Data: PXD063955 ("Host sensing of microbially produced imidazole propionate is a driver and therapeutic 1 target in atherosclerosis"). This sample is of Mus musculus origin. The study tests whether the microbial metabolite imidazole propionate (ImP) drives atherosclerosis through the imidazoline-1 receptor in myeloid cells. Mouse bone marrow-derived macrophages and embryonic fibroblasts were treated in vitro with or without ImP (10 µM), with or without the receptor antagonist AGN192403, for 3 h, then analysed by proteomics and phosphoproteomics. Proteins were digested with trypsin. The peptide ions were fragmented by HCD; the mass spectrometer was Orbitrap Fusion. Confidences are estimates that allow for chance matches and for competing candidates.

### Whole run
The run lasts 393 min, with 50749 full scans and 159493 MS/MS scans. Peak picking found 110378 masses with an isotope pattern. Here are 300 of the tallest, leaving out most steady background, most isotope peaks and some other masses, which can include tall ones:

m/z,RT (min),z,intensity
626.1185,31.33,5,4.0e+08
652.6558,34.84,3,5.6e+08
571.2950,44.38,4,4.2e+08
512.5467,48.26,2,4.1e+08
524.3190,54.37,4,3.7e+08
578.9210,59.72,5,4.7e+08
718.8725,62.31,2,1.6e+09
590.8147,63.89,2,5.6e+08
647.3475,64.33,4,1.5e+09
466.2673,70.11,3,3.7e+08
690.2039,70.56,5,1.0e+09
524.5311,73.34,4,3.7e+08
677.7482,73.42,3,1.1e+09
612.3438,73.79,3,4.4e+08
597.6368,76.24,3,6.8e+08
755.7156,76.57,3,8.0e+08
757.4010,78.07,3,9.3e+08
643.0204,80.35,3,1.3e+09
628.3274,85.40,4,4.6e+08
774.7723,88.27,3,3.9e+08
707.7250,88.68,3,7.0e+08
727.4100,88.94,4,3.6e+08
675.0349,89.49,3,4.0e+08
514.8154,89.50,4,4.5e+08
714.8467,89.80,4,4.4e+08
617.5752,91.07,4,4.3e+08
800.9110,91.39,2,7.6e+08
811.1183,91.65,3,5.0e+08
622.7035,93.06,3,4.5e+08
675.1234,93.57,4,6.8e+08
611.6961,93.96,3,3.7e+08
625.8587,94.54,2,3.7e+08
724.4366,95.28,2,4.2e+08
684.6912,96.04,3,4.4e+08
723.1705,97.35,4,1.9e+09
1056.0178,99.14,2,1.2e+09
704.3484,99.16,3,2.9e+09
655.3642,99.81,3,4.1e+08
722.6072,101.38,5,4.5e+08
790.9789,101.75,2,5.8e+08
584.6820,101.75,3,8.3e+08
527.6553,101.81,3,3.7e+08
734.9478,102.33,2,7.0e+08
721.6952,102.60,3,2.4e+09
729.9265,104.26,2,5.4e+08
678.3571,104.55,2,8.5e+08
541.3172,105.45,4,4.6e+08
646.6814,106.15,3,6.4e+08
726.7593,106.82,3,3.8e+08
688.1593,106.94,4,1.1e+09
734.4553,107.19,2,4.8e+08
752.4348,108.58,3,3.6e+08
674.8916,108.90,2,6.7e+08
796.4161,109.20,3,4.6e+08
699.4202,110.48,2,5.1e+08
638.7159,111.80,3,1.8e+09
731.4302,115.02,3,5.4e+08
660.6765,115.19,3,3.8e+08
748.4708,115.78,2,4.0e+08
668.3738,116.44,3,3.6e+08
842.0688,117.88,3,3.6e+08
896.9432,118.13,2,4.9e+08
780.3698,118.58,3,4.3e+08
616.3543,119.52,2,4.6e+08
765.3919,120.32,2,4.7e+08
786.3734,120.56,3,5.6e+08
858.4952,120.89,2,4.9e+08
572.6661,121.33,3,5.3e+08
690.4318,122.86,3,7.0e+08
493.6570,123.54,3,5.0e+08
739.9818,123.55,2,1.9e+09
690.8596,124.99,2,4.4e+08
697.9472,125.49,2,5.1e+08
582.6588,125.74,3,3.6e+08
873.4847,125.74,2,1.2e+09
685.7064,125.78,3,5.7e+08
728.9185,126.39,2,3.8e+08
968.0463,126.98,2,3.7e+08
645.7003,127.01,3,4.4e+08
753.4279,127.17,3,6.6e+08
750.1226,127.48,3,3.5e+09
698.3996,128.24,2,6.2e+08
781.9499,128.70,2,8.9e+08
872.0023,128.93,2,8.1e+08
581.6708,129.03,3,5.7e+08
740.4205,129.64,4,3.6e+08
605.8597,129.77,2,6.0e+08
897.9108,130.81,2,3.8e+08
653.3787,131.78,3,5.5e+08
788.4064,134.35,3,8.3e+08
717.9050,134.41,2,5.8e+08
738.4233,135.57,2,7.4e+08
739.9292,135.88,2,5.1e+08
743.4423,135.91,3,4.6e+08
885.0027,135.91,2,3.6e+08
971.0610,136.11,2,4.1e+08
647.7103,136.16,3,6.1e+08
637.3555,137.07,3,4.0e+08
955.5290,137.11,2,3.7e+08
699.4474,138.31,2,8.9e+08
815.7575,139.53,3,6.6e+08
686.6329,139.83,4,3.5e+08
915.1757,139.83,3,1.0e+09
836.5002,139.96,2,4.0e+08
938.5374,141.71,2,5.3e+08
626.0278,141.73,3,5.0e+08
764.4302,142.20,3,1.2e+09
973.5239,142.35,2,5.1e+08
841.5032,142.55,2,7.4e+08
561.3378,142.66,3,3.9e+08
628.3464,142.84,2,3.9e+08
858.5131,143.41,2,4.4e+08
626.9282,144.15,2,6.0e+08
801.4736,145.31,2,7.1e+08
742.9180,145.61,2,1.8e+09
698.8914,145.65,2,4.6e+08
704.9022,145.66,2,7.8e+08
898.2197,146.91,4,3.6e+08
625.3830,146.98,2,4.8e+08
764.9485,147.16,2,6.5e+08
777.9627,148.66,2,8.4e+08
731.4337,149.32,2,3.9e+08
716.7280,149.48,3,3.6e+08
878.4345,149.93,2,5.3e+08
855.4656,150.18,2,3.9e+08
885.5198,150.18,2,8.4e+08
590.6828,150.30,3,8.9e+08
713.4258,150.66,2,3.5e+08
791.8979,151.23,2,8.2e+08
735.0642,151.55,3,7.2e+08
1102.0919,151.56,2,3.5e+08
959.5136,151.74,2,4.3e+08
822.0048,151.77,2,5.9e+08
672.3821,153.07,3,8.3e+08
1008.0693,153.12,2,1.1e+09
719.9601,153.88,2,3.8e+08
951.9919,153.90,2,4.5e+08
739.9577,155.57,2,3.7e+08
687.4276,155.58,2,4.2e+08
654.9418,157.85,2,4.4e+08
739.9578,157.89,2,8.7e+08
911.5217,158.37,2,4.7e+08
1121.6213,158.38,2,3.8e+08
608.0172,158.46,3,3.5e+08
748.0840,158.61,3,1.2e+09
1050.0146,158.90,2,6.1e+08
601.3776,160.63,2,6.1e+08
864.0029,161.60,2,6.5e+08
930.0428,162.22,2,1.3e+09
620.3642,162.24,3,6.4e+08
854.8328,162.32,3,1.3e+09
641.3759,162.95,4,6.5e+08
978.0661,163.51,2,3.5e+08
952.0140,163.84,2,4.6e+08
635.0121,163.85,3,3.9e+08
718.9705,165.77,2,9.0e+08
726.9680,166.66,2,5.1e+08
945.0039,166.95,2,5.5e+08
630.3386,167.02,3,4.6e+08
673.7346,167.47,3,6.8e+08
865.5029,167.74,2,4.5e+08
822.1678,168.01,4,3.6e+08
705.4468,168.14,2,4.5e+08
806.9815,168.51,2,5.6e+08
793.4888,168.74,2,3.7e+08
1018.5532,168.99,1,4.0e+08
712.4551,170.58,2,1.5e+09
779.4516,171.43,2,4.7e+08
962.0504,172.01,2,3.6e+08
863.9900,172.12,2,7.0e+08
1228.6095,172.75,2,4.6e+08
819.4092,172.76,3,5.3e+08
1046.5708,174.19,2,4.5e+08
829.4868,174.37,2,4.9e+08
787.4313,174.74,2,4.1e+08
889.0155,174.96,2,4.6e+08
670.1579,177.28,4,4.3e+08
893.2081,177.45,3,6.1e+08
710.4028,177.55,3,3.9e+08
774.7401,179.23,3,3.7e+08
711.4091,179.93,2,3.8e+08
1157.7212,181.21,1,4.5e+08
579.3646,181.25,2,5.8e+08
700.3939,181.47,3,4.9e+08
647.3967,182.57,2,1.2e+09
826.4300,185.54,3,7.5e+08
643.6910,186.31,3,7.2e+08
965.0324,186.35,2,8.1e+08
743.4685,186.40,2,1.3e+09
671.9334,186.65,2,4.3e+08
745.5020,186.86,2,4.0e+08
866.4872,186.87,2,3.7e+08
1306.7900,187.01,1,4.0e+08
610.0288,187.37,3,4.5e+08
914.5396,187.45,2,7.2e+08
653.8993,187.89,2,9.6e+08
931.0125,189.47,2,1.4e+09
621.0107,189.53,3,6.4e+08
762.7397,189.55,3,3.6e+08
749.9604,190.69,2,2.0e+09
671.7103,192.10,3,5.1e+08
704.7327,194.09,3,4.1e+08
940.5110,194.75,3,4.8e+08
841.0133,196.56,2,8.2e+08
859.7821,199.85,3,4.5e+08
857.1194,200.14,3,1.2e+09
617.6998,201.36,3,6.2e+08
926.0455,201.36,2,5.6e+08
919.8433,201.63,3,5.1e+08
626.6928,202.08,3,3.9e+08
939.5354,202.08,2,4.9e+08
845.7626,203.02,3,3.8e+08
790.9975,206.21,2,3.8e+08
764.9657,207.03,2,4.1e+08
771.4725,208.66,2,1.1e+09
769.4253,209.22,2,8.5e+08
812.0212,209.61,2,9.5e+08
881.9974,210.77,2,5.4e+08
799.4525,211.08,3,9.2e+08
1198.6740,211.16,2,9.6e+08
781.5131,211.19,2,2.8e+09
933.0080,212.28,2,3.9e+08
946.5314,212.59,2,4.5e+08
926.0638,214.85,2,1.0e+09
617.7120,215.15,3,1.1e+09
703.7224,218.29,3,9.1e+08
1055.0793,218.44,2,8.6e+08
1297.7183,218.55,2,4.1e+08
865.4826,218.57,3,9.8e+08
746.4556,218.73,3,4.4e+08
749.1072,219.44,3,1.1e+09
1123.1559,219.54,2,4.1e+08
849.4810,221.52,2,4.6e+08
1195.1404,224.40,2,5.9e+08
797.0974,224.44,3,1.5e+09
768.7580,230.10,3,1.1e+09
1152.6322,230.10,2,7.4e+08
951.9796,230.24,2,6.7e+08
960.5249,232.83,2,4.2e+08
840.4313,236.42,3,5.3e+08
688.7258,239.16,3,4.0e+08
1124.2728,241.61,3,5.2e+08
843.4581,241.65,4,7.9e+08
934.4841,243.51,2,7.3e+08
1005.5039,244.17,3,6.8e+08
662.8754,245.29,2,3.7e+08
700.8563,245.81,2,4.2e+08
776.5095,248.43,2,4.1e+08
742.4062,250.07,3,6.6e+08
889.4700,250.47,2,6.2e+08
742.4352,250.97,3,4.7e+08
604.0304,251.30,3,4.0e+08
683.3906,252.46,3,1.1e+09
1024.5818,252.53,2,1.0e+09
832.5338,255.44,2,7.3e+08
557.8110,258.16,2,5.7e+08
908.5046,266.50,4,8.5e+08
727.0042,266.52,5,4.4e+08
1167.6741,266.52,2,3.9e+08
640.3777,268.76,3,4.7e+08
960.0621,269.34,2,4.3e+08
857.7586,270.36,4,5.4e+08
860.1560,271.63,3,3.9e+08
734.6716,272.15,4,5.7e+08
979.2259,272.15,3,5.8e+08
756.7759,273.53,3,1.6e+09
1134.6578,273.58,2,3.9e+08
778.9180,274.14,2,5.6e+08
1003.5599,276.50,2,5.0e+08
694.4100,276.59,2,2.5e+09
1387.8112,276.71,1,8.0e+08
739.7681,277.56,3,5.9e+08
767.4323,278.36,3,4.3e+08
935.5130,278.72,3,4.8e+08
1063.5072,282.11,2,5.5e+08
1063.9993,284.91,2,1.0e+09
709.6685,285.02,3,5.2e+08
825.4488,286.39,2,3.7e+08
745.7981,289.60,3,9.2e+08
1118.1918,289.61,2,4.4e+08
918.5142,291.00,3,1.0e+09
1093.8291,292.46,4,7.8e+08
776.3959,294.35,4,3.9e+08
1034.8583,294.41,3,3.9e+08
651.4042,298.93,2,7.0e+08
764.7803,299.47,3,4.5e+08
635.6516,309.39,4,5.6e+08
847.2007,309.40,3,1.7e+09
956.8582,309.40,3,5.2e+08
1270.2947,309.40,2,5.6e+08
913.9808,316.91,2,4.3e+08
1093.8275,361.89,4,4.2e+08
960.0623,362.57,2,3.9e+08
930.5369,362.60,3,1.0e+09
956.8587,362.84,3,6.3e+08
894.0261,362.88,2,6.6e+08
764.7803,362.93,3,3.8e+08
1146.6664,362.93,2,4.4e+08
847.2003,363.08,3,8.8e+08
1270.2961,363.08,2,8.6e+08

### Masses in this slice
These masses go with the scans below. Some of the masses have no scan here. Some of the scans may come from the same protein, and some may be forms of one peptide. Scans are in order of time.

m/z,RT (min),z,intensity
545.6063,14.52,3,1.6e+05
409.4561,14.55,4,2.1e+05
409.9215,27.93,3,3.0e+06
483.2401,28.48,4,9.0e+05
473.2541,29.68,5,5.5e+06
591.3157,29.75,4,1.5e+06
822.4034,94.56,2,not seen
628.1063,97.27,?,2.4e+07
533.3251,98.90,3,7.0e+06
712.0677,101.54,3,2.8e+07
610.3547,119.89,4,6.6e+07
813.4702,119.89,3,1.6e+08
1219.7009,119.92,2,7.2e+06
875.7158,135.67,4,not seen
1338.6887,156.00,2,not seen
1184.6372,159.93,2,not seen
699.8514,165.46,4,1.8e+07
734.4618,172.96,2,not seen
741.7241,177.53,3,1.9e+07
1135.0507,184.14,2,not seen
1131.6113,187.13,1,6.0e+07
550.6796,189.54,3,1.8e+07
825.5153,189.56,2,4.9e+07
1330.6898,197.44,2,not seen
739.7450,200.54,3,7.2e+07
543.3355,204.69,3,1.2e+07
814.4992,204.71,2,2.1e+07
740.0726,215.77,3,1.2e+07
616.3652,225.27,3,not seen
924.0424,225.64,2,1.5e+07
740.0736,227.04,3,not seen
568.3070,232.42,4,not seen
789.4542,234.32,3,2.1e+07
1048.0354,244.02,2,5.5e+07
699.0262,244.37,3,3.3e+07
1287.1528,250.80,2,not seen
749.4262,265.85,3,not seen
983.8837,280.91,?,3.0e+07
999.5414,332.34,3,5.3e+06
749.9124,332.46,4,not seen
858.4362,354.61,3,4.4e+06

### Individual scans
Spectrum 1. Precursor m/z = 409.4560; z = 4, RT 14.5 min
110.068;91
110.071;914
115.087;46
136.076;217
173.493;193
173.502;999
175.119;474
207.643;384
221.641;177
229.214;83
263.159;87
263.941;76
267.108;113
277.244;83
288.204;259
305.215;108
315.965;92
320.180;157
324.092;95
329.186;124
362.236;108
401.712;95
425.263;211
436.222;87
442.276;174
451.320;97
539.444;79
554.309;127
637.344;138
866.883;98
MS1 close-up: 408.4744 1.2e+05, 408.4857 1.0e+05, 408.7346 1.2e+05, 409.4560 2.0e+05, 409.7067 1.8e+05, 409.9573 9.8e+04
Hits:
1. (tmtpro)-HTNYNM(ox)EHIR (confidence 0.99)
From: Alpha-actinin-1 (Actn1, Q7TPR4)
Assigned peaks: imm H at 110.071, imm Y at 136.076, y1 at 175.119, b1++ at 221.641, b2-H2O++ at 263.159, internal EH at 267.108, y2 at 288.204, whole tag at 305.215, b3-H2O++ at 320.180, b3++ at 329.186, b4-H2O++ at 401.712, y3 at 425.263, b1 at 442.276, y4 at 554.309, y5-CH4SO at 637.344

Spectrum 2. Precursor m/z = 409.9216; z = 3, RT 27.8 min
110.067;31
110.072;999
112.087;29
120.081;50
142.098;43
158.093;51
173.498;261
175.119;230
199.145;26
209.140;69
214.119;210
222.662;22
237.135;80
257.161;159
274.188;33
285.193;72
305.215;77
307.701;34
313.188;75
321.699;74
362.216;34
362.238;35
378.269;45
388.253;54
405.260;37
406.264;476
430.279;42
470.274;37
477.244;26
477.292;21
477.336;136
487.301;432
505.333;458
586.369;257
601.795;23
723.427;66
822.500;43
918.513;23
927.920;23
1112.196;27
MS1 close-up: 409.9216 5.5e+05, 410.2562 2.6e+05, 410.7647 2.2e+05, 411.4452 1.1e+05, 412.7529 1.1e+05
Hits:
1. (tmtpro)-TVHVGGVVR (confidence 0.99)
From: Ribosome biogenesis protein BOP1 (Bop1, P97452)
Assigned peaks: imm H at 110.072, imm R-NH3 at 112.087, y1-NH3 at 158.093, y1 at 175.119, internal VV at 199.145, internal VH-CO at 209.140, internal VGG at 214.119, internal VH at 237.135, y2-NH3 at 257.161, y2 at 274.188, whole tag at 305.215, internal VGGV at 313.188, b3++ at 321.699, y7++ at 362.216, a1 at 378.269, b1 at 406.264, y4 at 430.279, y5-NH3 at 470.274, a2 at 477.336, y5 at 487.301, b2 at 505.333, y6 at 586.369, y7 at 723.427, y8 at 822.500

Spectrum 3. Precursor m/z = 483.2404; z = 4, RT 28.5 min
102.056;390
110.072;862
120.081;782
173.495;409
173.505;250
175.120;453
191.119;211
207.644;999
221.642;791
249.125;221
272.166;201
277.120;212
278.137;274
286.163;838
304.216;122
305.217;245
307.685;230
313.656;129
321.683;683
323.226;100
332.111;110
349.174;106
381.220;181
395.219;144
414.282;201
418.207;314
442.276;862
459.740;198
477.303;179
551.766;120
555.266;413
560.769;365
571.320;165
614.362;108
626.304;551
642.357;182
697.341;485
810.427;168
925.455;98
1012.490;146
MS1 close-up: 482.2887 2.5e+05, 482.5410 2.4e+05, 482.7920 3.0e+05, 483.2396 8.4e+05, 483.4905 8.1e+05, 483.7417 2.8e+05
Hits:
1. (tmtpro)-HEAFESDLAAHQDR (confidence 0.99)
From: Alpha-actinin-1 (Actn1, Q7TPR4) (or a close relative)
Assigned peaks: imm E at 102.056, imm H at 110.072, imm F at 120.081, y1 at 175.120, b1++ at 221.642, internal FE-CO at 249.125, internal FE at 277.120, y4++ at 278.137, b2++ at 286.163, whole tag at 305.217, y5++ at 313.656, b3++ at 321.683, internal ESD at 332.111, y6++ at 349.174, b4++ at 395.219, a1 at 414.282, y3 at 418.207, b1 at 442.276, b5++ at 459.740, b7-H2O++ at 551.766, y4 at 555.266, b7++ at 560.769, b2 at 571.320, a3 at 614.362, y5 at 626.304, b3 at 642.357, y6 at 697.341, y7 at 810.427, y8 at 925.455, y9 at 1012.490

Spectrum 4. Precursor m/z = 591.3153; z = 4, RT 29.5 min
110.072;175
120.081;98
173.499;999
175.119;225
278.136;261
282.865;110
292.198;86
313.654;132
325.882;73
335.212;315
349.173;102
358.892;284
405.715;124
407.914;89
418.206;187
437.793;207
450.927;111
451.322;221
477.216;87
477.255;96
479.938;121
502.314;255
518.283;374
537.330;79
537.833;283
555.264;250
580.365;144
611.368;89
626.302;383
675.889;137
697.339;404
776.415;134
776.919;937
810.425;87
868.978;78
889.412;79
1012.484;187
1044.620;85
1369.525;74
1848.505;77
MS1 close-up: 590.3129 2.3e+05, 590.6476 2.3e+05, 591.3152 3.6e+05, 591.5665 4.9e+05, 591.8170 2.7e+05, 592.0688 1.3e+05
Compared with scan 3, the neutral mass is about 432.30 Da heavier. Shared peaks include that scan's y4, y4++, y5, y5++, y6, y6++, y7 and y9. Moved by the same mass, divided by the ion's charge: scan 3's b1++ to 437.793 (b2++ here), b2++ to 502.314 (b3++ here), b3++ to 537.833 (b4++ here), b4++ to 611.368 (b5++ here), b5++ to 675.889 (b6++ here).
Hits:
1. (tmtpro)-K(tmtpro)HEAFESDLAAHQDR (confidence 0.99)
From: Alpha-actinin-1 (Actn1, Q7TPR4) (or a close relative)
Assigned peaks: imm H at 110.072, imm F at 120.081, y1 at 175.119, y4++ at 278.136, b2+++ at 292.198, y5++ at 313.654, b3+++ at 335.212, y6++ at 349.173, b4+++ at 358.892, y7++ at 405.715, b5+++ at 407.914, y3 at 418.206, b2++ at 437.793, b6+++ at 450.927, b7+++ at 479.938, b3++ at 502.314, b8+++ at 518.283, b4++ at 537.833, y4 at 555.264, b5++ at 611.368, y5 at 626.302, b6++ at 675.889, y6 at 697.339, b8++ at 776.919, y7 at 810.425, b10++ at 868.978, y9 at 1012.484

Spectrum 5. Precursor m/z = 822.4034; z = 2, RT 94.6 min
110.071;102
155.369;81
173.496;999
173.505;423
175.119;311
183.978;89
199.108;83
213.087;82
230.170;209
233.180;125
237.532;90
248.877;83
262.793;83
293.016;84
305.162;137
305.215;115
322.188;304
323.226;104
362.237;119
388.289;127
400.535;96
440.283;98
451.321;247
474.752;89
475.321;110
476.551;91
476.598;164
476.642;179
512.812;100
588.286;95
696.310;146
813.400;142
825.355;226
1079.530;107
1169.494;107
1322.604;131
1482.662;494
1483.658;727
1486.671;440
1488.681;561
Hits:
1. (tmtpro)-GISQEQ(deam)MNEFR (confidence 0.98)
From: Alpha-actinin-1 (Actn1, Q7TPR4)
Assigned peaks: y1 at 175.119, y2-NH3 at 305.162, whole tag at 305.215, y2 at 322.188, b1 at 362.237, b2 at 475.321, y5 at 696.310, precursor-H2O++ at 813.400, y6 at 825.355, b7 at 1079.530, y9 at 1169.494, b9 at 1322.604

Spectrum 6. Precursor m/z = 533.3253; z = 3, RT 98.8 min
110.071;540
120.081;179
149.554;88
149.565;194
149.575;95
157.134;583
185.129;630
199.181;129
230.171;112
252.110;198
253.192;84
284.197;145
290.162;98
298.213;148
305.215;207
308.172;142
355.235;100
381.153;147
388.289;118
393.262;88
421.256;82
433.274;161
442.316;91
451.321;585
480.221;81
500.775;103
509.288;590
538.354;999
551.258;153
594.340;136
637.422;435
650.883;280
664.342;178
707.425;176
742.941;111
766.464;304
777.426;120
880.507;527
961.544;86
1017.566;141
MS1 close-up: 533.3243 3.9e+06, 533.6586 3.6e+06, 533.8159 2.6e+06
Hits:
1. LAILGIHNEVSK(tmtpro) (confidence 0.99)
From: Alpha-actinin-1 (Actn1, Q7TPR4)
Assigned peaks: imm H at 110.071, a2 at 157.134, b2 at 185.129, internal HN at 252.110, internal ILG at 284.197, b3 at 298.213, whole tag at 305.215, internal GIH at 308.172, internal AILG at 355.235, internal HNE at 381.153, internal LGIH at 421.256, y1 at 451.321, internal HNEV at 480.221, y6-NH3++ at 500.775, y6++ at 509.288, y2 at 538.354, y8++ at 594.340, y3 at 637.422, y9++ at 650.883, y10++ at 707.425, y11++ at 742.941, y4 at 766.464, y5 at 880.507, b9 at 961.544, y6 at 1017.566

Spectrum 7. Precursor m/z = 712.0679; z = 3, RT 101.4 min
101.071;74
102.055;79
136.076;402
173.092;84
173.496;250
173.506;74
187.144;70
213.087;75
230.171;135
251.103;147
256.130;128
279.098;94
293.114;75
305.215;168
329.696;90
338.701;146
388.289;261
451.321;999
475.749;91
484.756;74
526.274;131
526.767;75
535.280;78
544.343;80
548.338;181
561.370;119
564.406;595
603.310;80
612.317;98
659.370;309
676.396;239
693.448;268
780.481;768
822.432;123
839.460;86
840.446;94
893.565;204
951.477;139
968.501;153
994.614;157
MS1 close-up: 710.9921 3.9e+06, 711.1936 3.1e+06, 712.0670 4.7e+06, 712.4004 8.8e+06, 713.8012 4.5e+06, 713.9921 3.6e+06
Hits:
1. QK(tmtpro)DYETATLSEIK(tmtpro) (confidence 0.99)
From: Alpha-actinin-1 (Actn1, Q7TPR4)
Assigned peaks: a1 at 101.071, imm E at 102.055, imm Y at 136.076, internal TA at 173.092, internal DY-CO at 251.103, internal DY at 279.098, internal YE at 293.114, whole tag at 305.215, b3-H2O++ at 329.696, b3++ at 338.701, y1 at 451.321, b5-H2O++ at 475.749, b5++ at 484.756, b6-H2O++ at 526.274, b6-NH3++ at 526.767, b6++ at 535.280, b2-NH3 at 544.343, internal K(tmtpro)D at 548.338, b2 at 561.370, y2 at 564.406, b8-H2O++ at 612.317, b3-NH3 at 659.370, b3 at 676.396, y3 at 693.448, y4 at 780.481, b4-NH3 at 822.432, b4 at 839.460, internal K(tmtpro)DYE at 840.446, y5 at 893.565, b5-NH3 at 951.477, b5 at 968.501, y6 at 994.614

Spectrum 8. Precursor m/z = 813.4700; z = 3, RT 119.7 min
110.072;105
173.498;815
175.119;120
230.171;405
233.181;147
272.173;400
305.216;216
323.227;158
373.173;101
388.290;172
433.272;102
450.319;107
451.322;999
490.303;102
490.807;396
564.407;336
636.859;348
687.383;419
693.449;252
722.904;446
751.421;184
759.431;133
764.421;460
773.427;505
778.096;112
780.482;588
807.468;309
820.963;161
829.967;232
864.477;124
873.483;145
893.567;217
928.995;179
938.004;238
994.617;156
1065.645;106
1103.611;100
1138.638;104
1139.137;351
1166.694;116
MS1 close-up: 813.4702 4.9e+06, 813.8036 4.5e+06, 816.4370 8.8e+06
Against scan 7, the neutral mass is about 304.21 Da heavier. The peaks in common include scan 7's y1, y2, y3, y4, y5 and y6. Shifted by that mass, divided by the ion's charge: that scan's b3++ to 490.807, b5++ to 636.859, b6++ to 687.383.
Hits:
1. (tmtpro)-QK(tmtpro)DYETATLSEIK(tmtpro) (confidence 0.99)
From: Alpha-actinin-1 (Actn1, Q7TPR4)
Assigned peaks: whole tag at 305.216, b1 at 433.272, y1 at 451.322, b3++ at 490.807, y2 at 564.407, b5++ at 636.859, b6++ at 687.383, y3 at 693.449, b7++ at 722.904, b8-H2O++ at 764.421, b8++ at 773.427, y4 at 780.482, precursor-H2O+++ at 807.468, b9-H2O++ at 820.963, b9++ at 829.967, b10-H2O++ at 864.477, b10++ at 873.483, y5 at 893.567, b11-H2O++ at 928.995, b11++ at 938.004, y6 at 994.617, y7 at 1065.645, y8 at 1166.694

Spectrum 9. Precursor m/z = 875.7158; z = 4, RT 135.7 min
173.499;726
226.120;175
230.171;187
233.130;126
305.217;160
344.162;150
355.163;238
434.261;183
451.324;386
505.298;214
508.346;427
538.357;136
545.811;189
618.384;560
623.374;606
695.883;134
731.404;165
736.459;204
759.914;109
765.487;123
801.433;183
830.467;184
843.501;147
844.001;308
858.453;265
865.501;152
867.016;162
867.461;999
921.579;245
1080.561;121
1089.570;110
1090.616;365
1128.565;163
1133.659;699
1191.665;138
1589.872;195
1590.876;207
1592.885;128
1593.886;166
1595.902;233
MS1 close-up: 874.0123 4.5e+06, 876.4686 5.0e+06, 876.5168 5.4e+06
Hits:
1. (tmtpro)-IVQTYHVNMAGTNPYTTITPQEIN(deam)GK(tmtpro) (confidence 0.90)
From: Alpha-actinin-1 (Actn1, Q7TPR4)
Assigned peaks: internal PQ at 226.120, whole tag at 305.217, internal AGTN at 344.162, internal PQE at 355.163, y1 at 451.324, y2 at 508.346, y7++ at 545.811, y3 at 623.374, b9++ at 695.883, b10++ at 731.404, y4 at 736.459, b11++ at 759.914, b12-H2O++ at 801.433, b13-H2O++ at 858.453, y5 at 865.501, b13++ at 867.461, b17-H2O++ at 1089.570, y7 at 1090.616, y8 at 1191.665

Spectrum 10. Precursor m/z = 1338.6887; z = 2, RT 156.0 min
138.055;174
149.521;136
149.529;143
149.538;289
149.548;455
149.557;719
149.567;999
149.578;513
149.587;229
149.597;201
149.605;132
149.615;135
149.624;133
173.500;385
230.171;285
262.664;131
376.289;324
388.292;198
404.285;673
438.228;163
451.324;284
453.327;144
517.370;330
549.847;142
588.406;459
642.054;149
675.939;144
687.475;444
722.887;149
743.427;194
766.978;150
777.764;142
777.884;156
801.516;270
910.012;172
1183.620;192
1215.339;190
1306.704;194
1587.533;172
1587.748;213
Hits:
1. (tmtpro)-VLAVNQENEQLM(ox)EDYEK(tmtpro) (confidence 0.90)
From: Alpha-actinin-1 (Actn1, Q7TPR4)
Assigned peaks: a1 at 376.289, b1 at 404.285, y1 at 451.324, b2 at 517.370, b3 at 588.406, b4 at 687.475, y3 at 743.427, b5 at 801.516, y7-CH4SO at 1183.620

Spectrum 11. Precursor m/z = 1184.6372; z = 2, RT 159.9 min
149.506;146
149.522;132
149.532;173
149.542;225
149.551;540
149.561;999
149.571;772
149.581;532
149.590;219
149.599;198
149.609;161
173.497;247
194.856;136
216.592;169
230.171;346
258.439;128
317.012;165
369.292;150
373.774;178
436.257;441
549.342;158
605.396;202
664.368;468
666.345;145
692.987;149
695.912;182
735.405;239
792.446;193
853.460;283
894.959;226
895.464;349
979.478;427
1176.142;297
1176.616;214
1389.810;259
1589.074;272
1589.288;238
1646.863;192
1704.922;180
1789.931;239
Hits:
1. (tmtpro)-MLDAEDIVGTARPDEK(tmtpro) (confidence 0.90)
From: Alpha-actinin-1 (Actn1, Q7TPR4)
Assigned peaks: b1 at 436.257, b2 at 549.342, b3 at 664.368, b4 at 735.405, y4 at 792.446, b14++ at 894.959, b14++ isotope at 895.464, b6 at 979.478, y10 at 1389.810, y13 at 1704.922

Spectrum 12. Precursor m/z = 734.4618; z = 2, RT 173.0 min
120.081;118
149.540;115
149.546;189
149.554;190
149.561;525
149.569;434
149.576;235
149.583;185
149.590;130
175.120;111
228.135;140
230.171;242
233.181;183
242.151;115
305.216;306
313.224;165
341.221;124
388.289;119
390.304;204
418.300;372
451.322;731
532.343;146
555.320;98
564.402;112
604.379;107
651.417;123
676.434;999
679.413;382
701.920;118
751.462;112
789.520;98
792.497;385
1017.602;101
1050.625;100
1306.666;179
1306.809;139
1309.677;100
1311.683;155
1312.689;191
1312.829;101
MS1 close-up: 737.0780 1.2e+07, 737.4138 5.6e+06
Hits:
1. (tmtpro)-LNFLPQK(tmtpro) (confidence 0.98)
From: Ribosome biogenesis protein BOP1 (Bop1, P97452)
Assigned peaks: imm F at 120.081, whole tag at 305.216, a1 at 390.304, b1 at 418.300, y1 at 451.322, b2 at 532.343, a3 at 651.417, y3 at 676.434, b3 at 679.413, y4 at 789.520, b4 at 792.497, b6 at 1017.602, y6 at 1050.625

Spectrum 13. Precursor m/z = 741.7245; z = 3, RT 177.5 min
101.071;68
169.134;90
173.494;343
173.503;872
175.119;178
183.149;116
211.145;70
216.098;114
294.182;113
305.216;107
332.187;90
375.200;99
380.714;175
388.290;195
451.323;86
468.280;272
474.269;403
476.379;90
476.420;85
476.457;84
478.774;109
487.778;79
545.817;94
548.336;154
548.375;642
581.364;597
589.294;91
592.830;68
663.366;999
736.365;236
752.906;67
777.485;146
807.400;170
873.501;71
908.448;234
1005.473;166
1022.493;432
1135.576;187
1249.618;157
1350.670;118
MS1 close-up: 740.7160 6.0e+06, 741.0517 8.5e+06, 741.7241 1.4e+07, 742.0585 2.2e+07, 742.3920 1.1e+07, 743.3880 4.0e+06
Hits:
1. (tmtpro)-KDDPLTNLNTAFDVAER (confidence 0.50)
2. K(tmtpro)DDPLTNLNTAFDVAER (confidence 0.45)
These differ only in where the modification sits.
From: Alpha-actinin-1 (Actn1, Q7TPR4)
Assigned peaks, assuming the first: y1 at 175.119, internal PL-CO at 183.149, internal PL at 211.145, internal TN at 216.098, whole tag at 305.216, b3++ at 332.187, y3 at 375.200, b4++ at 380.714, y4 at 474.269, b6-H2O++ at 478.774, b6++ at 487.778, b2 at 548.336, y5 at 589.294, b8-NH3++ at 592.830, b3 at 663.366, y6 at 736.365, y7 at 807.400, b5 at 873.501, y8 at 908.448, y9-NH3 at 1005.473, y9 at 1022.493, y10 at 1135.576, y11 at 1249.618, y12 at 1350.670

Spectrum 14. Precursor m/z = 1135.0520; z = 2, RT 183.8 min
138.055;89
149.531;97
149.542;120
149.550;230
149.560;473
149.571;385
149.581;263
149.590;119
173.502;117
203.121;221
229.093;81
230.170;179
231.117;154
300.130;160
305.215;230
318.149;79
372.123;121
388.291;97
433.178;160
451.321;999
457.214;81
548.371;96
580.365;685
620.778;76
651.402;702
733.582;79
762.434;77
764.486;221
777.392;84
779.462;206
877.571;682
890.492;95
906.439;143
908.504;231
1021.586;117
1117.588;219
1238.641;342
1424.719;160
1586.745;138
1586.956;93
Hits:
1. MVSDINNAWGC(cam)LEQAEK(tmtpro) (confidence 0.99)
From: Alpha-actinin-1 (Actn1, Q7TPR4)
Assigned peaks: a2 at 203.121, internal NN at 229.093, b2 at 231.117, internal NNA at 300.130, whole tag at 305.215, b3 at 318.149, b4 at 433.178, y1 at 451.321, y2 at 580.365, y3 at 651.402, y4-NH3 at 762.434, y4 at 779.462, y5-H2O at 890.492, y5 at 908.504, y6 at 1021.586, y8 at 1238.641, y9 at 1424.719

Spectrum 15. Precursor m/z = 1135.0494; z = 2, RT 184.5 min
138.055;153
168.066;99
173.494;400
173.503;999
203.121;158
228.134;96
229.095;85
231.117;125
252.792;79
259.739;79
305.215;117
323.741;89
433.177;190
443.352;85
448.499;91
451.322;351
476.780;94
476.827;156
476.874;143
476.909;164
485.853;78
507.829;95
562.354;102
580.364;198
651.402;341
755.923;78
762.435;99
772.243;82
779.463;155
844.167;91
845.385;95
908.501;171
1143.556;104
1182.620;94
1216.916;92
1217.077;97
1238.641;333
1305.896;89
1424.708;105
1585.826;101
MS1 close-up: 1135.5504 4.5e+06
The same precursor as scan 14. The peaks in common include that scan's b2, b4, y1, y2, y3, y4, y5 and y8.
Hits:
1. MVSDINNAWGC(cam)LEQAEK(tmtpro) (confidence 0.99)
From: Alpha-actinin-1 (Actn1, Q7TPR4)
Assigned peaks: a2 at 203.121, b2 at 231.117, whole tag at 305.215, b4 at 433.177, y1 at 451.322, y2-H2O at 562.354, y2 at 580.364, y3 at 651.402, y4-NH3 at 762.435, y4 at 779.463, b8 at 845.385, y5 at 908.501, y8 at 1238.641

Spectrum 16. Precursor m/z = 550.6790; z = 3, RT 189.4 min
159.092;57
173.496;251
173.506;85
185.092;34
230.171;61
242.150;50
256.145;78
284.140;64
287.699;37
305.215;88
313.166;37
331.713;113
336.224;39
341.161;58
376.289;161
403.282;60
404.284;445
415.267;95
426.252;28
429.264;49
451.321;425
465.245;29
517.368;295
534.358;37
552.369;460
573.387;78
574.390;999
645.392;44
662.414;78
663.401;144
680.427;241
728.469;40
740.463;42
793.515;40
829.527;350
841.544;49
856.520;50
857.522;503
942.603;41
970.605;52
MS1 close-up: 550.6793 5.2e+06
Hits:
1. (tmtpro)-VIGPWIQTK(tmtpro) (confidence 0.99)
From: Alpha-actinin-1 (Actn1, Q7TPR4)
Assigned peaks: imm W at 159.092, internal IQ at 242.150, internal PW-CO at 256.145, internal PW at 284.140, whole tag at 305.215, y3-H2O++ at 331.713, internal GPW at 341.161, a1 at 376.289, b1 at 404.284, y1 at 451.321, b2 at 517.368, y2-H2O at 534.358, y2 at 552.369, b3 at 574.390, y3-H2O at 662.414, y3-NH3 at 663.401, y3 at 680.427, y4 at 793.515, a5 at 829.527, b5 at 857.522, b6 at 970.605

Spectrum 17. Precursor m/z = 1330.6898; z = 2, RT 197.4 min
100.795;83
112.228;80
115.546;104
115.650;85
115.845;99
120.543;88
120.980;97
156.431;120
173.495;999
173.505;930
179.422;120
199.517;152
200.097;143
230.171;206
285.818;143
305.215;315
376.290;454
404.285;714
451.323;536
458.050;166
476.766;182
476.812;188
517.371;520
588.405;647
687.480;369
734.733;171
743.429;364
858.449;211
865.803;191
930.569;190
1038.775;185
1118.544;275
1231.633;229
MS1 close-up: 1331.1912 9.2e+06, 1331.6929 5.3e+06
Relative to scan 10, the neutral mass is about 16.00 Da lighter. Shared peaks include that scan's b1, b2, b3, b4, y1 and y3.
Hits:
1. (tmtpro)-VLAVNQENEQLMEDYEK(tmtpro) (confidence 0.98)
From: Alpha-actinin-1 (Actn1, Q7TPR4)
Assigned peaks: whole tag at 305.215, a1 at 376.290, b1 at 404.285, y1 at 451.323, b2 at 517.371, b3 at 588.405, b4 at 687.480, y3 at 743.429, y4 at 858.449, y6 at 1118.544, y7 at 1231.633

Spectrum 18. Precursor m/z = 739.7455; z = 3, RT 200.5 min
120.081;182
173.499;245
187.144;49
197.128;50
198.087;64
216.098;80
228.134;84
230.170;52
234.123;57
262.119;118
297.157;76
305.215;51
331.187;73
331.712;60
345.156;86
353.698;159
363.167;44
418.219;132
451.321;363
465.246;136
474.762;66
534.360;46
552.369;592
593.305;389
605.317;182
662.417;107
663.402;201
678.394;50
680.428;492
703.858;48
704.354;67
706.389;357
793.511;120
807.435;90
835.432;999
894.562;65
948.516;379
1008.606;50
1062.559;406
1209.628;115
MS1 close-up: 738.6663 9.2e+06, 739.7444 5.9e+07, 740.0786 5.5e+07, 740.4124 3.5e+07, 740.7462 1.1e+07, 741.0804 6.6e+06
Hits:
1. (tmtpro)-C(cam)QLEINFNTLQTK(tmtpro) (confidence 0.99)
From: Alpha-actinin-1 (Actn1, Q7TPR4) (or a close relative)
Assigned peaks: imm F at 120.081, internal NT-H2O at 198.087, internal NT at 216.098, internal IN at 228.134, internal NF-CO at 234.123, internal NF at 262.119, whole tag at 305.215, y3-H2O++ at 331.712, internal FNT-H2O at 345.156, internal FNT at 363.167, y1 at 451.321, b1 at 465.246, y2-H2O at 534.360, y2 at 552.369, b2 at 593.305, y3-H2O at 662.417, y3-NH3 at 663.402, a3 at 678.394, y3 at 680.428, b3 at 706.389, y4 at 793.511, a4 at 807.435, b4 at 835.432, y5 at 894.562, b5 at 948.516, y6 at 1008.606, b6 at 1062.559, b7 at 1209.628

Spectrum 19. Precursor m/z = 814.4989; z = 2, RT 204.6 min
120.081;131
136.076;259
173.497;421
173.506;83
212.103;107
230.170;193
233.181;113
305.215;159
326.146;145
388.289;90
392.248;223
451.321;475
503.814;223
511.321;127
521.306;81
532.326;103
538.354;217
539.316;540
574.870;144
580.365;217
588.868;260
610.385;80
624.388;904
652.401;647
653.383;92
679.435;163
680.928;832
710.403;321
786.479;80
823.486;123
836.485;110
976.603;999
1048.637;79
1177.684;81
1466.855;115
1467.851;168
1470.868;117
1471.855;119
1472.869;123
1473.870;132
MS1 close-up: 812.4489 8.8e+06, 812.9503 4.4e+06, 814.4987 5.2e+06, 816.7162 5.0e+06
Hits:
1. (tmtpro)-SFIPSLVEK(tmtpro) (confidence 0.99)
From: Ribosome biogenesis protein BOP1 (Bop1, P97452)
Assigned peaks: imm F at 120.081, whole tag at 305.215, b1 at 392.248, y1 at 451.321, a2 at 511.321, b2-H2O at 521.306, b2 at 539.316, y2 at 580.365, b3 at 652.401, y3 at 679.435, b5 at 836.485, y6 at 976.603, b7 at 1048.637, b8 at 1177.684

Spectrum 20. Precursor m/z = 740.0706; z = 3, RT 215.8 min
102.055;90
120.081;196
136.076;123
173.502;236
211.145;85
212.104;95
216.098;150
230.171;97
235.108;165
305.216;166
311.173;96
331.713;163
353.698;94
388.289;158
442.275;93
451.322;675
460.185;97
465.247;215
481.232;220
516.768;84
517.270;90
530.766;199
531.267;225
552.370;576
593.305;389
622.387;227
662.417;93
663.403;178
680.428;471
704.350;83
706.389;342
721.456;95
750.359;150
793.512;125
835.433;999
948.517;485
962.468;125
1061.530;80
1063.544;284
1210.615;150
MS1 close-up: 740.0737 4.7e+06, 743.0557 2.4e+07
Compared with scan 18, this peptide measures about 0.98 Da heavier. Recurring here: that scan's b2, b3, b4, b5, y1, y2, y3 and y4. Moved by the same mass: that scan's b6 to 1063.544, b7 to 1210.615.
Hits:
1. (tmtpro)-C(cam)QLEIN(deam)FNTLQTK(tmtpro) (confidence 0.99)
From: Alpha-actinin-1 (Actn1, Q7TPR4) (or a close relative)
Assigned peaks: imm E at 102.055, imm F at 120.081, internal NT at 216.098, whole tag at 305.216, y3-H2O++ at 331.713, y1 at 451.322, b1 at 465.247, y2 at 552.370, b2 at 593.305, y3-H2O at 662.417, y3-NH3 at 663.403, y3 at 680.428, b3 at 706.389, y4 at 793.512, b4 at 835.433, b5 at 948.517, b6 at 1063.544, b7 at 1210.615

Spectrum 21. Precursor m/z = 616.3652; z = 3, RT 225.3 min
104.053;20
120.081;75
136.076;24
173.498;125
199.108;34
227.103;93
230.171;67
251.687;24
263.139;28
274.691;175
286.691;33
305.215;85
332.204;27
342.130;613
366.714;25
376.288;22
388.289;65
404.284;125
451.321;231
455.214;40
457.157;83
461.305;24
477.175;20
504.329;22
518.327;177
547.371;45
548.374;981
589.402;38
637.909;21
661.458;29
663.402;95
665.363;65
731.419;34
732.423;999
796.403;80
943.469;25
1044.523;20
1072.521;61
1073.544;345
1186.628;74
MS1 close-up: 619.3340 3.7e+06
Hits:
1. (tmtpro)-VNVDPEDLIPK(tmtpro) (confidence 0.99)
From: Ribosome biogenesis protein BOP1 (Bop1, P97452)
Assigned peaks: internal PE-CO at 199.108, internal PE at 227.103, y2++ at 274.691, whole tag at 305.215, internal DPE at 342.130, a1 at 376.288, b1 at 404.284, y1 at 451.321, internal PEDL at 455.214, internal DPED at 457.157, b2 at 518.327, y2 at 548.374, a3 at 589.402, y3 at 661.458, b4 at 732.423, b7 at 1073.544, b8 at 1186.628

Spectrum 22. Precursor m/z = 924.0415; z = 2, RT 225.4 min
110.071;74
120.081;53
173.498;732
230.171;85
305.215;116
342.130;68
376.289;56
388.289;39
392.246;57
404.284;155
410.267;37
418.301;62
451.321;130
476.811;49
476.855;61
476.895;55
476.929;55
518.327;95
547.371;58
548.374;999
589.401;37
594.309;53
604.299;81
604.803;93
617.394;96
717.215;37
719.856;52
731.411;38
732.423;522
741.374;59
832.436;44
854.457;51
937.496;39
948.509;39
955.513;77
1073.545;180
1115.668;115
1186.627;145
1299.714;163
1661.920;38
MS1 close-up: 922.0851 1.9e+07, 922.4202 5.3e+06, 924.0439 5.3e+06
Same neutral mass as scan 21, in a different charge state and at about the same time. The peaks in common include that scan's b1, b2, b4, b7, b8, y1 and y2.
Hits:
1. (tmtpro)-VNVDPEDLIPK(tmtpro) (confidence 0.99)
From: Ribosome biogenesis protein BOP1 (Bop1, P97452)
Assigned peaks: whole tag at 305.215, internal DPE at 342.130, a1 at 376.289, b1 at 404.284, y1 at 451.321, b2 at 518.327, y2 at 548.374, a3 at 589.401, b3 at 617.394, b4 at 732.423, b7 at 1073.545, y7 at 1115.668, b8 at 1186.627, b9 at 1299.714

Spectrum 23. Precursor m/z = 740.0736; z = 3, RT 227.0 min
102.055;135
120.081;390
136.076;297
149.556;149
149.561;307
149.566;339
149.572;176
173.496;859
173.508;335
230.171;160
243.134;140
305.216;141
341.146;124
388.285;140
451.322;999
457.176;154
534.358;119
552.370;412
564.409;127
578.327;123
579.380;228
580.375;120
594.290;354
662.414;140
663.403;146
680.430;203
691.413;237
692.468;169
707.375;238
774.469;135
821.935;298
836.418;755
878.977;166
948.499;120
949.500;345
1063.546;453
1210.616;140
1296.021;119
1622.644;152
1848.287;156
Same precursor as scan 20, but 11 min later. A modification may sit on another residue here, which would move the fragments between the two sites. Recurring here: scan 20's b6, b7, y1, y2 and y3.
Hits:
1. (tmtpro)-C(cam)Q(deam)LEINFNTLQTK(tmtpro) (confidence 0.99)
From: Alpha-actinin-1 (Actn1, Q7TPR4) (or a close relative)
Assigned peaks: imm E at 102.055, imm F at 120.081, internal Q(deam)L at 243.134, whole tag at 305.216, y1 at 451.322, y2-H2O at 534.358, y2 at 552.370, b2 at 594.290, y3-H2O at 662.414, y3-NH3 at 663.403, y3 at 680.430, b3 at 707.375, b4 at 836.418, b5 at 949.500, b6 at 1063.546, b7 at 1210.616

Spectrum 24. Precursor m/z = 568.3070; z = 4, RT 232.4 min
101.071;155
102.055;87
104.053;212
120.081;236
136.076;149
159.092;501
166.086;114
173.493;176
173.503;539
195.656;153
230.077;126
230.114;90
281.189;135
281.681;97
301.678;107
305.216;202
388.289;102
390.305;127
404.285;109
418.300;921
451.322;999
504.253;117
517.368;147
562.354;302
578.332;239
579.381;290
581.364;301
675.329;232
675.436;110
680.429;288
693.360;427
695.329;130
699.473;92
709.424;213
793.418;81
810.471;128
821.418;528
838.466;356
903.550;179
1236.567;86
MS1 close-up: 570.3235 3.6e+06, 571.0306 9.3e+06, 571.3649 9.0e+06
Hits:
1. (tmtpro)-IC(cam)DQWDNLGALTQK(tmtpro) (confidence 0.99)
From: Alpha-actinin-1 (Actn1, Q7TPR4)
Assigned peaks: imm Q at 101.071, imm W at 159.092, internal DN at 230.077, internal TQ at 230.114, y2-NH3++ at 281.681, whole tag at 305.216, a1 at 390.305, b1 at 418.300, y1 at 451.322, y2-NH3 at 562.354, b2 at 578.332, y2 at 579.381, y3 at 680.429, b3 at 693.360, a4 at 793.418, b4 at 821.418, b7 at 1236.567

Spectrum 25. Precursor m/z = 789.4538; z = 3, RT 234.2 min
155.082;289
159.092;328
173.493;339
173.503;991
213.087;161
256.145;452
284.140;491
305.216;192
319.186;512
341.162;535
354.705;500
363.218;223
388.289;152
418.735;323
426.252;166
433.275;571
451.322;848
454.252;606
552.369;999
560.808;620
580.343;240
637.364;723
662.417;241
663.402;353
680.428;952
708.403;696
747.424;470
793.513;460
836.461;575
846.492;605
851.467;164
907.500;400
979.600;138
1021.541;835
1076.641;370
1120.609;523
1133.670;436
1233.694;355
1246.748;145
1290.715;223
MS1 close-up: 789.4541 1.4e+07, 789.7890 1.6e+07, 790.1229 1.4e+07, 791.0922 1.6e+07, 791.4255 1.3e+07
Compared with scan 16, the neutral mass is about 716.32 Da heavier. Recurring here: scan 16's y1, y2, y3 and y4. Moved by the same mass: scan 16's b1 to 1120.609 (b8 here), b2 to 1233.694 (b9 here), b3 to 1290.715 (b10 here).
Hits:
1. (tmtpro)-QFGAQANVIGPWIQTK(tmtpro) (confidence 0.99)
From: Alpha-actinin-1 (Actn1, Q7TPR4)
Assigned peaks: internal GP at 155.082, imm W at 159.092, internal PW-CO at 256.145, internal PW at 284.140, whole tag at 305.216, internal GPW at 341.162, b1 at 433.275, y1 at 451.322, y2 at 552.369, b2 at 580.343, b3 at 637.364, y3-H2O at 662.417, y3-NH3 at 663.402, y3 at 680.428, b4 at 708.403, y4 at 793.513, b5 at 836.461, b6 at 907.500, y5 at 979.600, b7 at 1021.541, y6 at 1076.641, b8 at 1120.609, y7 at 1133.670, b9 at 1233.694, y8 at 1246.748, b10 at 1290.715

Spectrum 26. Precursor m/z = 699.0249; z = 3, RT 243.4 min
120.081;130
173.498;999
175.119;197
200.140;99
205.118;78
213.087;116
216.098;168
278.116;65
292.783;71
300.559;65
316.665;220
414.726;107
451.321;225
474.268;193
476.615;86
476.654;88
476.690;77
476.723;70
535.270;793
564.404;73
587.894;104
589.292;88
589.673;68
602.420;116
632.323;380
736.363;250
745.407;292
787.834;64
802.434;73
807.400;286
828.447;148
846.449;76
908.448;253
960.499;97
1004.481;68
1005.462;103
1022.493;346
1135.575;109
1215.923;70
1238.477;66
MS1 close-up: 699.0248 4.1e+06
Hits:
1. (tmtpro)-DDPLTNLNTAFDVAER (confidence 0.99)
From: Alpha-actinin-1 (Actn1, Q7TPR4)
Assigned peaks: imm F at 120.081, y1 at 175.119, internal DP at 213.087, internal TN at 216.098, y4 at 474.268, b2 at 535.270, y5 at 589.292, b3 at 632.323, y6 at 736.363, b4 at 745.407, y7 at 807.400, b5-H2O at 828.447, b5 at 846.449, y8 at 908.448, b6 at 960.499, y9-H2O at 1004.481, y9-NH3 at 1005.462, y9 at 1022.493, y10 at 1135.575

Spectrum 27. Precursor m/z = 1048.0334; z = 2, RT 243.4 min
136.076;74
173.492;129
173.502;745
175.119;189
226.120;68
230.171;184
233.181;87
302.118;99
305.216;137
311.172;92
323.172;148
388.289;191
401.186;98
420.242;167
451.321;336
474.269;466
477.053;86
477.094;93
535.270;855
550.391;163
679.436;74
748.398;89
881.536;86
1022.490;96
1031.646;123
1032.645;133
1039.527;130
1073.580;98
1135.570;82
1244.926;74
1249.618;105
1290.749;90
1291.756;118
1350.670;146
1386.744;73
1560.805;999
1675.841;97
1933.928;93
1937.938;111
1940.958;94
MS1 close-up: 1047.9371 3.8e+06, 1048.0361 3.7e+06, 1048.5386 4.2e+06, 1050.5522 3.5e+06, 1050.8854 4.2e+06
The same neutral mass as scan 26, at another charge and at about the same time. Shared peaks include scan 26's b2, y1, y4, y9 and y10.
Hits:
1. (tmtpro)-DDPLTNLNTAFDVAER (confidence 0.99)
From: Alpha-actinin-1 (Actn1, Q7TPR4)
Assigned peaks: y1 at 175.119, whole tag at 305.216, b1 at 420.242, y4 at 474.269, b2 at 535.270, y9 at 1022.490, precursor-NH3++ at 1039.527, b7 at 1073.580, y10 at 1135.570, y11 at 1249.618, y12 at 1350.670, y14 at 1560.805, y15 at 1675.841

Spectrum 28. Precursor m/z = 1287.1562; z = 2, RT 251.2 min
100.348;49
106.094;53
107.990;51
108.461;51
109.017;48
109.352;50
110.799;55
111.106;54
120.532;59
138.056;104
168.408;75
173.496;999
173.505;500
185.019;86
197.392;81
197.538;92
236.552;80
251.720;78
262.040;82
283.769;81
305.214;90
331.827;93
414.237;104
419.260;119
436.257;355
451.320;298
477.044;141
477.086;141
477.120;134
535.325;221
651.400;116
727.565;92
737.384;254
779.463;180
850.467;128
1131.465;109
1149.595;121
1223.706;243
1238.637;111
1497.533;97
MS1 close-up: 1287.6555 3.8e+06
Against scan 14, the neutral mass is about 304.21 Da heavier. The peaks in common include scan 14's y1, y3, y4 and y8. Shifted by that mass: that scan's b2 to 535.325, b4 to 737.384.
Hits:
1. (tmtpro)-MVSDINNAWGC(cam)LEQAEK(tmtpro) (confidence 0.99)
From: Alpha-actinin-1 (Actn1, Q7TPR4)
Assigned peaks: whole tag at 305.214, b1 at 436.257, y1 at 451.320, b2 at 535.325, y3 at 651.400, b4 at 737.384, y4 at 779.463, b5 at 850.467, b8 at 1149.595, y8 at 1238.637

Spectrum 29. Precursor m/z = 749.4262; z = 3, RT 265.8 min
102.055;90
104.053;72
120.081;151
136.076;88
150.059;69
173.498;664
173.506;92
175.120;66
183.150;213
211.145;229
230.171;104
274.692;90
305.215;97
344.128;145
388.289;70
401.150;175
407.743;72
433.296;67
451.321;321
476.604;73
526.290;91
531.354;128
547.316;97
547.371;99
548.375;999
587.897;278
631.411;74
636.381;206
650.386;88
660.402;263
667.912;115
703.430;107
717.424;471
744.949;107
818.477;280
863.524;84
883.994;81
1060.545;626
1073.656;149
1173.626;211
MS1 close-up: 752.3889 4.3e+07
Hits: no peptide assigned

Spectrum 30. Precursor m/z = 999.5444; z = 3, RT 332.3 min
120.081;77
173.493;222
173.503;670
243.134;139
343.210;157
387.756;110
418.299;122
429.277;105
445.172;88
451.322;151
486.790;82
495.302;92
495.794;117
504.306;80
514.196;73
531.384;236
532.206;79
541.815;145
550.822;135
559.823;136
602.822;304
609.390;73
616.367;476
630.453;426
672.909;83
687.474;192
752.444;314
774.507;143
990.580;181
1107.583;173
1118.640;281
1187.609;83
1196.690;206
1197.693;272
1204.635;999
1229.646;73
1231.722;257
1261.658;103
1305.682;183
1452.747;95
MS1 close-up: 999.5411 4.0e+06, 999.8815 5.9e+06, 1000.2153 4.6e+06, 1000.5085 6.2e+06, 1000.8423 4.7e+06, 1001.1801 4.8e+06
Hits:
1. (tmtpro)-LLVGSTDQLLEAFTPPEEPALQPAR (confidence 0.99)
From: Ribosome biogenesis protein BOP1 (Bop1, P97452)
Assigned peaks: imm F at 120.081, internal LE at 243.134, y3 at 343.210, b1 at 418.299, b2 at 531.384, y11++ at 602.822, b3 at 630.453, b4 at 687.474, y7 at 752.444, b5 at 774.507, b7 at 990.580, y10 at 1107.583, b8 at 1118.640, y11-NH3 at 1187.609, y11 at 1204.635, b9 at 1231.722, y12 at 1305.682, y13 at 1452.747

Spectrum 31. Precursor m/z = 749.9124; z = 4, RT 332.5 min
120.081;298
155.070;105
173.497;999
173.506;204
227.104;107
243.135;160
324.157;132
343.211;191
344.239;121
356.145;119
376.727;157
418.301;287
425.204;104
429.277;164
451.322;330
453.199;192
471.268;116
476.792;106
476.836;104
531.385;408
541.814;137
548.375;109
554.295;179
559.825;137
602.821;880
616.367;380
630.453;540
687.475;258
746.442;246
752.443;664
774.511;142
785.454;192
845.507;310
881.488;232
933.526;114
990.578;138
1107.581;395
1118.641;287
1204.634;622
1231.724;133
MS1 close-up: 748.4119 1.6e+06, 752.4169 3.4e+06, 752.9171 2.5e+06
Same neutral mass as scan 30, in a different charge state and at about the same time. The peaks in common include scan 30's b7, b8, b9, y3, y7, y10, y11 and y11++.
Hits:
1. (tmtpro)-LLVGSTDQLLEAFTPPEEPALQPAR (confidence 0.99)
From: Ribosome biogenesis protein BOP1 (Bop1, P97452)
Assigned peaks: imm F at 120.081, internal PE at 227.104, internal LE at 243.135, internal PPE at 324.157, y3 at 343.211, internal PEE at 356.145, y7++ at 376.727, b1 at 418.301, internal TPPE at 425.204, internal PPEE at 453.199, y4 at 471.268, b2 at 531.385, y10++ at 554.295, y11++ at 602.821, b3 at 630.453, b4 at 687.475, y7 at 752.443, b5 at 774.511, y8 at 881.488, b7 at 990.578, y10 at 1107.581, b8 at 1118.641, y11 at 1204.634, b9 at 1231.724

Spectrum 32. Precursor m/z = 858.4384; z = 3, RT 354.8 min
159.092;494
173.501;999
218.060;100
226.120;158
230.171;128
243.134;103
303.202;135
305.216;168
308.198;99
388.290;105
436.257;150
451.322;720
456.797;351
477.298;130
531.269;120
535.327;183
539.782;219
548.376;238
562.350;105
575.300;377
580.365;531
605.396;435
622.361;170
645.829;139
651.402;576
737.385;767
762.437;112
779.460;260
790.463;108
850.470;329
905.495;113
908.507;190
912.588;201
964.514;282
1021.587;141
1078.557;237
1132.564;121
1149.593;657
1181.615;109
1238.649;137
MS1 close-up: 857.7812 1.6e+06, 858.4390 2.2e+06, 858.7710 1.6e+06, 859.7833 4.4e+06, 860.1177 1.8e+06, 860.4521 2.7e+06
The same neutral mass as scan 28, at another charge, but 104 min later. The peaks in common include that scan's b2, b4, b5, b8, y1, y3, y4 and y8.
Hits:
1. (tmtpro)-MVSDINNAWGC(cam)LEQAEK(tmtpro) (confidence 0.99)
From: Alpha-actinin-1 (Actn1, Q7TPR4)
Assigned peaks: imm W at 159.092, internal GC(cam) at 218.060, internal LE at 243.134, whole tag at 305.216, b1 at 436.257, y1 at 451.322, b2 at 535.327, y2-H2O at 562.350, y2 at 580.365, b3 at 622.361, y3 at 651.402, b4 at 737.385, y4-NH3 at 762.437, y4 at 779.460, b5 at 850.470, y5 at 908.507, b6 at 964.514, y6 at 1021.587, b7 at 1078.557, b8-NH3 at 1132.564, b8 at 1149.593, y7 at 1181.615, y8 at 1238.649

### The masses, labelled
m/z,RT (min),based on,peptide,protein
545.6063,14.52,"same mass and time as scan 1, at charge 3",(tmtpro)-HTNYNM(ox)EHIR,Actn1
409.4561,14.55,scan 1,(tmtpro)-HTNYNM(ox)EHIR,Actn1
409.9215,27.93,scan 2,(tmtpro)-TVHVGGVVR,Bop1
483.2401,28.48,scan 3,(tmtpro)-HEAFESDLAAHQDR,Actn1 (or a close relative)
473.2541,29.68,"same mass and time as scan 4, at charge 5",(tmtpro)-K(tmtpro)HEAFESDLAAHQDR,Actn1 (or a close relative)
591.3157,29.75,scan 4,(tmtpro)-K(tmtpro)HEAFESDLAAHQDR,Actn1 (or a close relative)
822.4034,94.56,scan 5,(tmtpro)-GISQEQ(deam)MNEFR,Actn1
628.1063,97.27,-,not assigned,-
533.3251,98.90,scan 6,LAILGIHNEVSK(tmtpro),Actn1
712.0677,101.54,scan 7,QK(tmtpro)DYETATLSEIK(tmtpro),Actn1
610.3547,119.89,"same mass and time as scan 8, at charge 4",(tmtpro)-QK(tmtpro)DYETATLSEIK(tmtpro),Actn1
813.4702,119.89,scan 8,(tmtpro)-QK(tmtpro)DYETATLSEIK(tmtpro),Actn1
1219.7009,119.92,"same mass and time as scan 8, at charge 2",(tmtpro)-QK(tmtpro)DYETATLSEIK(tmtpro),Actn1
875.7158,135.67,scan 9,(tmtpro)-IVQTYHVNMAGTNPYTTITPQEIN(deam)GK(tmtpro),Actn1
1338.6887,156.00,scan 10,(tmtpro)-VLAVNQENEQLM(ox)EDYEK(tmtpro),Actn1
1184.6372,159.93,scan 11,(tmtpro)-MLDAEDIVGTARPDEK(tmtpro),Actn1
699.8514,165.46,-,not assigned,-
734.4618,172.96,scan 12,(tmtpro)-LNFLPQK(tmtpro),Bop1
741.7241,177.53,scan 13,(tmtpro)-KDDPLTNLNTAFDVAER (site uncertain),Actn1
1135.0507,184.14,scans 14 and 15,MVSDINNAWGC(cam)LEQAEK(tmtpro),Actn1
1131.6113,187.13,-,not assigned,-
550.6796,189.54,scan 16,(tmtpro)-VIGPWIQTK(tmtpro),Actn1
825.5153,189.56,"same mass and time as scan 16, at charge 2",(tmtpro)-VIGPWIQTK(tmtpro),Actn1
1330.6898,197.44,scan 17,(tmtpro)-VLAVNQENEQLMEDYEK(tmtpro),Actn1
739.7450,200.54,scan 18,(tmtpro)-C(cam)QLEINFNTLQTK(tmtpro),Actn1 (or a close relative)
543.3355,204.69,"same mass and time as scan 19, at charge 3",(tmtpro)-SFIPSLVEK(tmtpro),Bop1
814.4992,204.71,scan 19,(tmtpro)-SFIPSLVEK(tmtpro),Bop1
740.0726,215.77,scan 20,(tmtpro)-C(cam)QLEIN(deam)FNTLQTK(tmtpro),Actn1 (or a close relative)
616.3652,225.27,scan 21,(tmtpro)-VNVDPEDLIPK(tmtpro),Bop1
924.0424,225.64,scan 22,(tmtpro)-VNVDPEDLIPK(tmtpro),Bop1
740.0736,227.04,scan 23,(tmtpro)-C(cam)Q(deam)LEINFNTLQTK(tmtpro),Actn1 (or a close relative)
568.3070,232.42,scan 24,(tmtpro)-IC(cam)DQWDNLGALTQK(tmtpro),Actn1
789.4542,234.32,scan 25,(tmtpro)-QFGAQANVIGPWIQTK(tmtpro),Actn1
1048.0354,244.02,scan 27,(tmtpro)-DDPLTNLNTAFDVAER,Actn1
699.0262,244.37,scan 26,(tmtpro)-DDPLTNLNTAFDVAER,Actn1
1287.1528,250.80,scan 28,(tmtpro)-MVSDINNAWGC(cam)LEQAEK(tmtpro),Actn1
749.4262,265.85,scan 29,not assigned,-
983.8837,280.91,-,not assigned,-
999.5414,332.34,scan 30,(tmtpro)-LLVGSTDQLLEAFTPPEEPALQPAR,Bop1
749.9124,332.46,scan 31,(tmtpro)-LLVGSTDQLLEAFTPPEEPALQPAR,Bop1
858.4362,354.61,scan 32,(tmtpro)-MVSDINNAWGC(cam)LEQAEK(tmtpro),Actn1

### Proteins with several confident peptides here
- Scans 1, 3, 4, 5, 6, 7, 8, 9, 10, 11, 13, 14, 15, 16, 17, 18, 20, 23, 24, 25, 26, 27, 28 and 32: 16 peptides of Alpha-actinin-1 (Actn1, Q7TPR4). These scans cover residues 198-214, 221-236, 265-281, 332-344, 360-376, 419-431, 436-450, 479-492, 566-603, 634-649, 705-714 and 742-752 of its 892 residues. 3 of the peptides could also come from a close relative.
- Scans 2, 12, 19, 21, 22, 30 and 31: 5 peptides of Ribosome biogenesis protein BOP1 (Bop1, P97452). These scans cover residues 231-239, 326-332, 367-377, 436-444 and 476-500 of its 732 residues.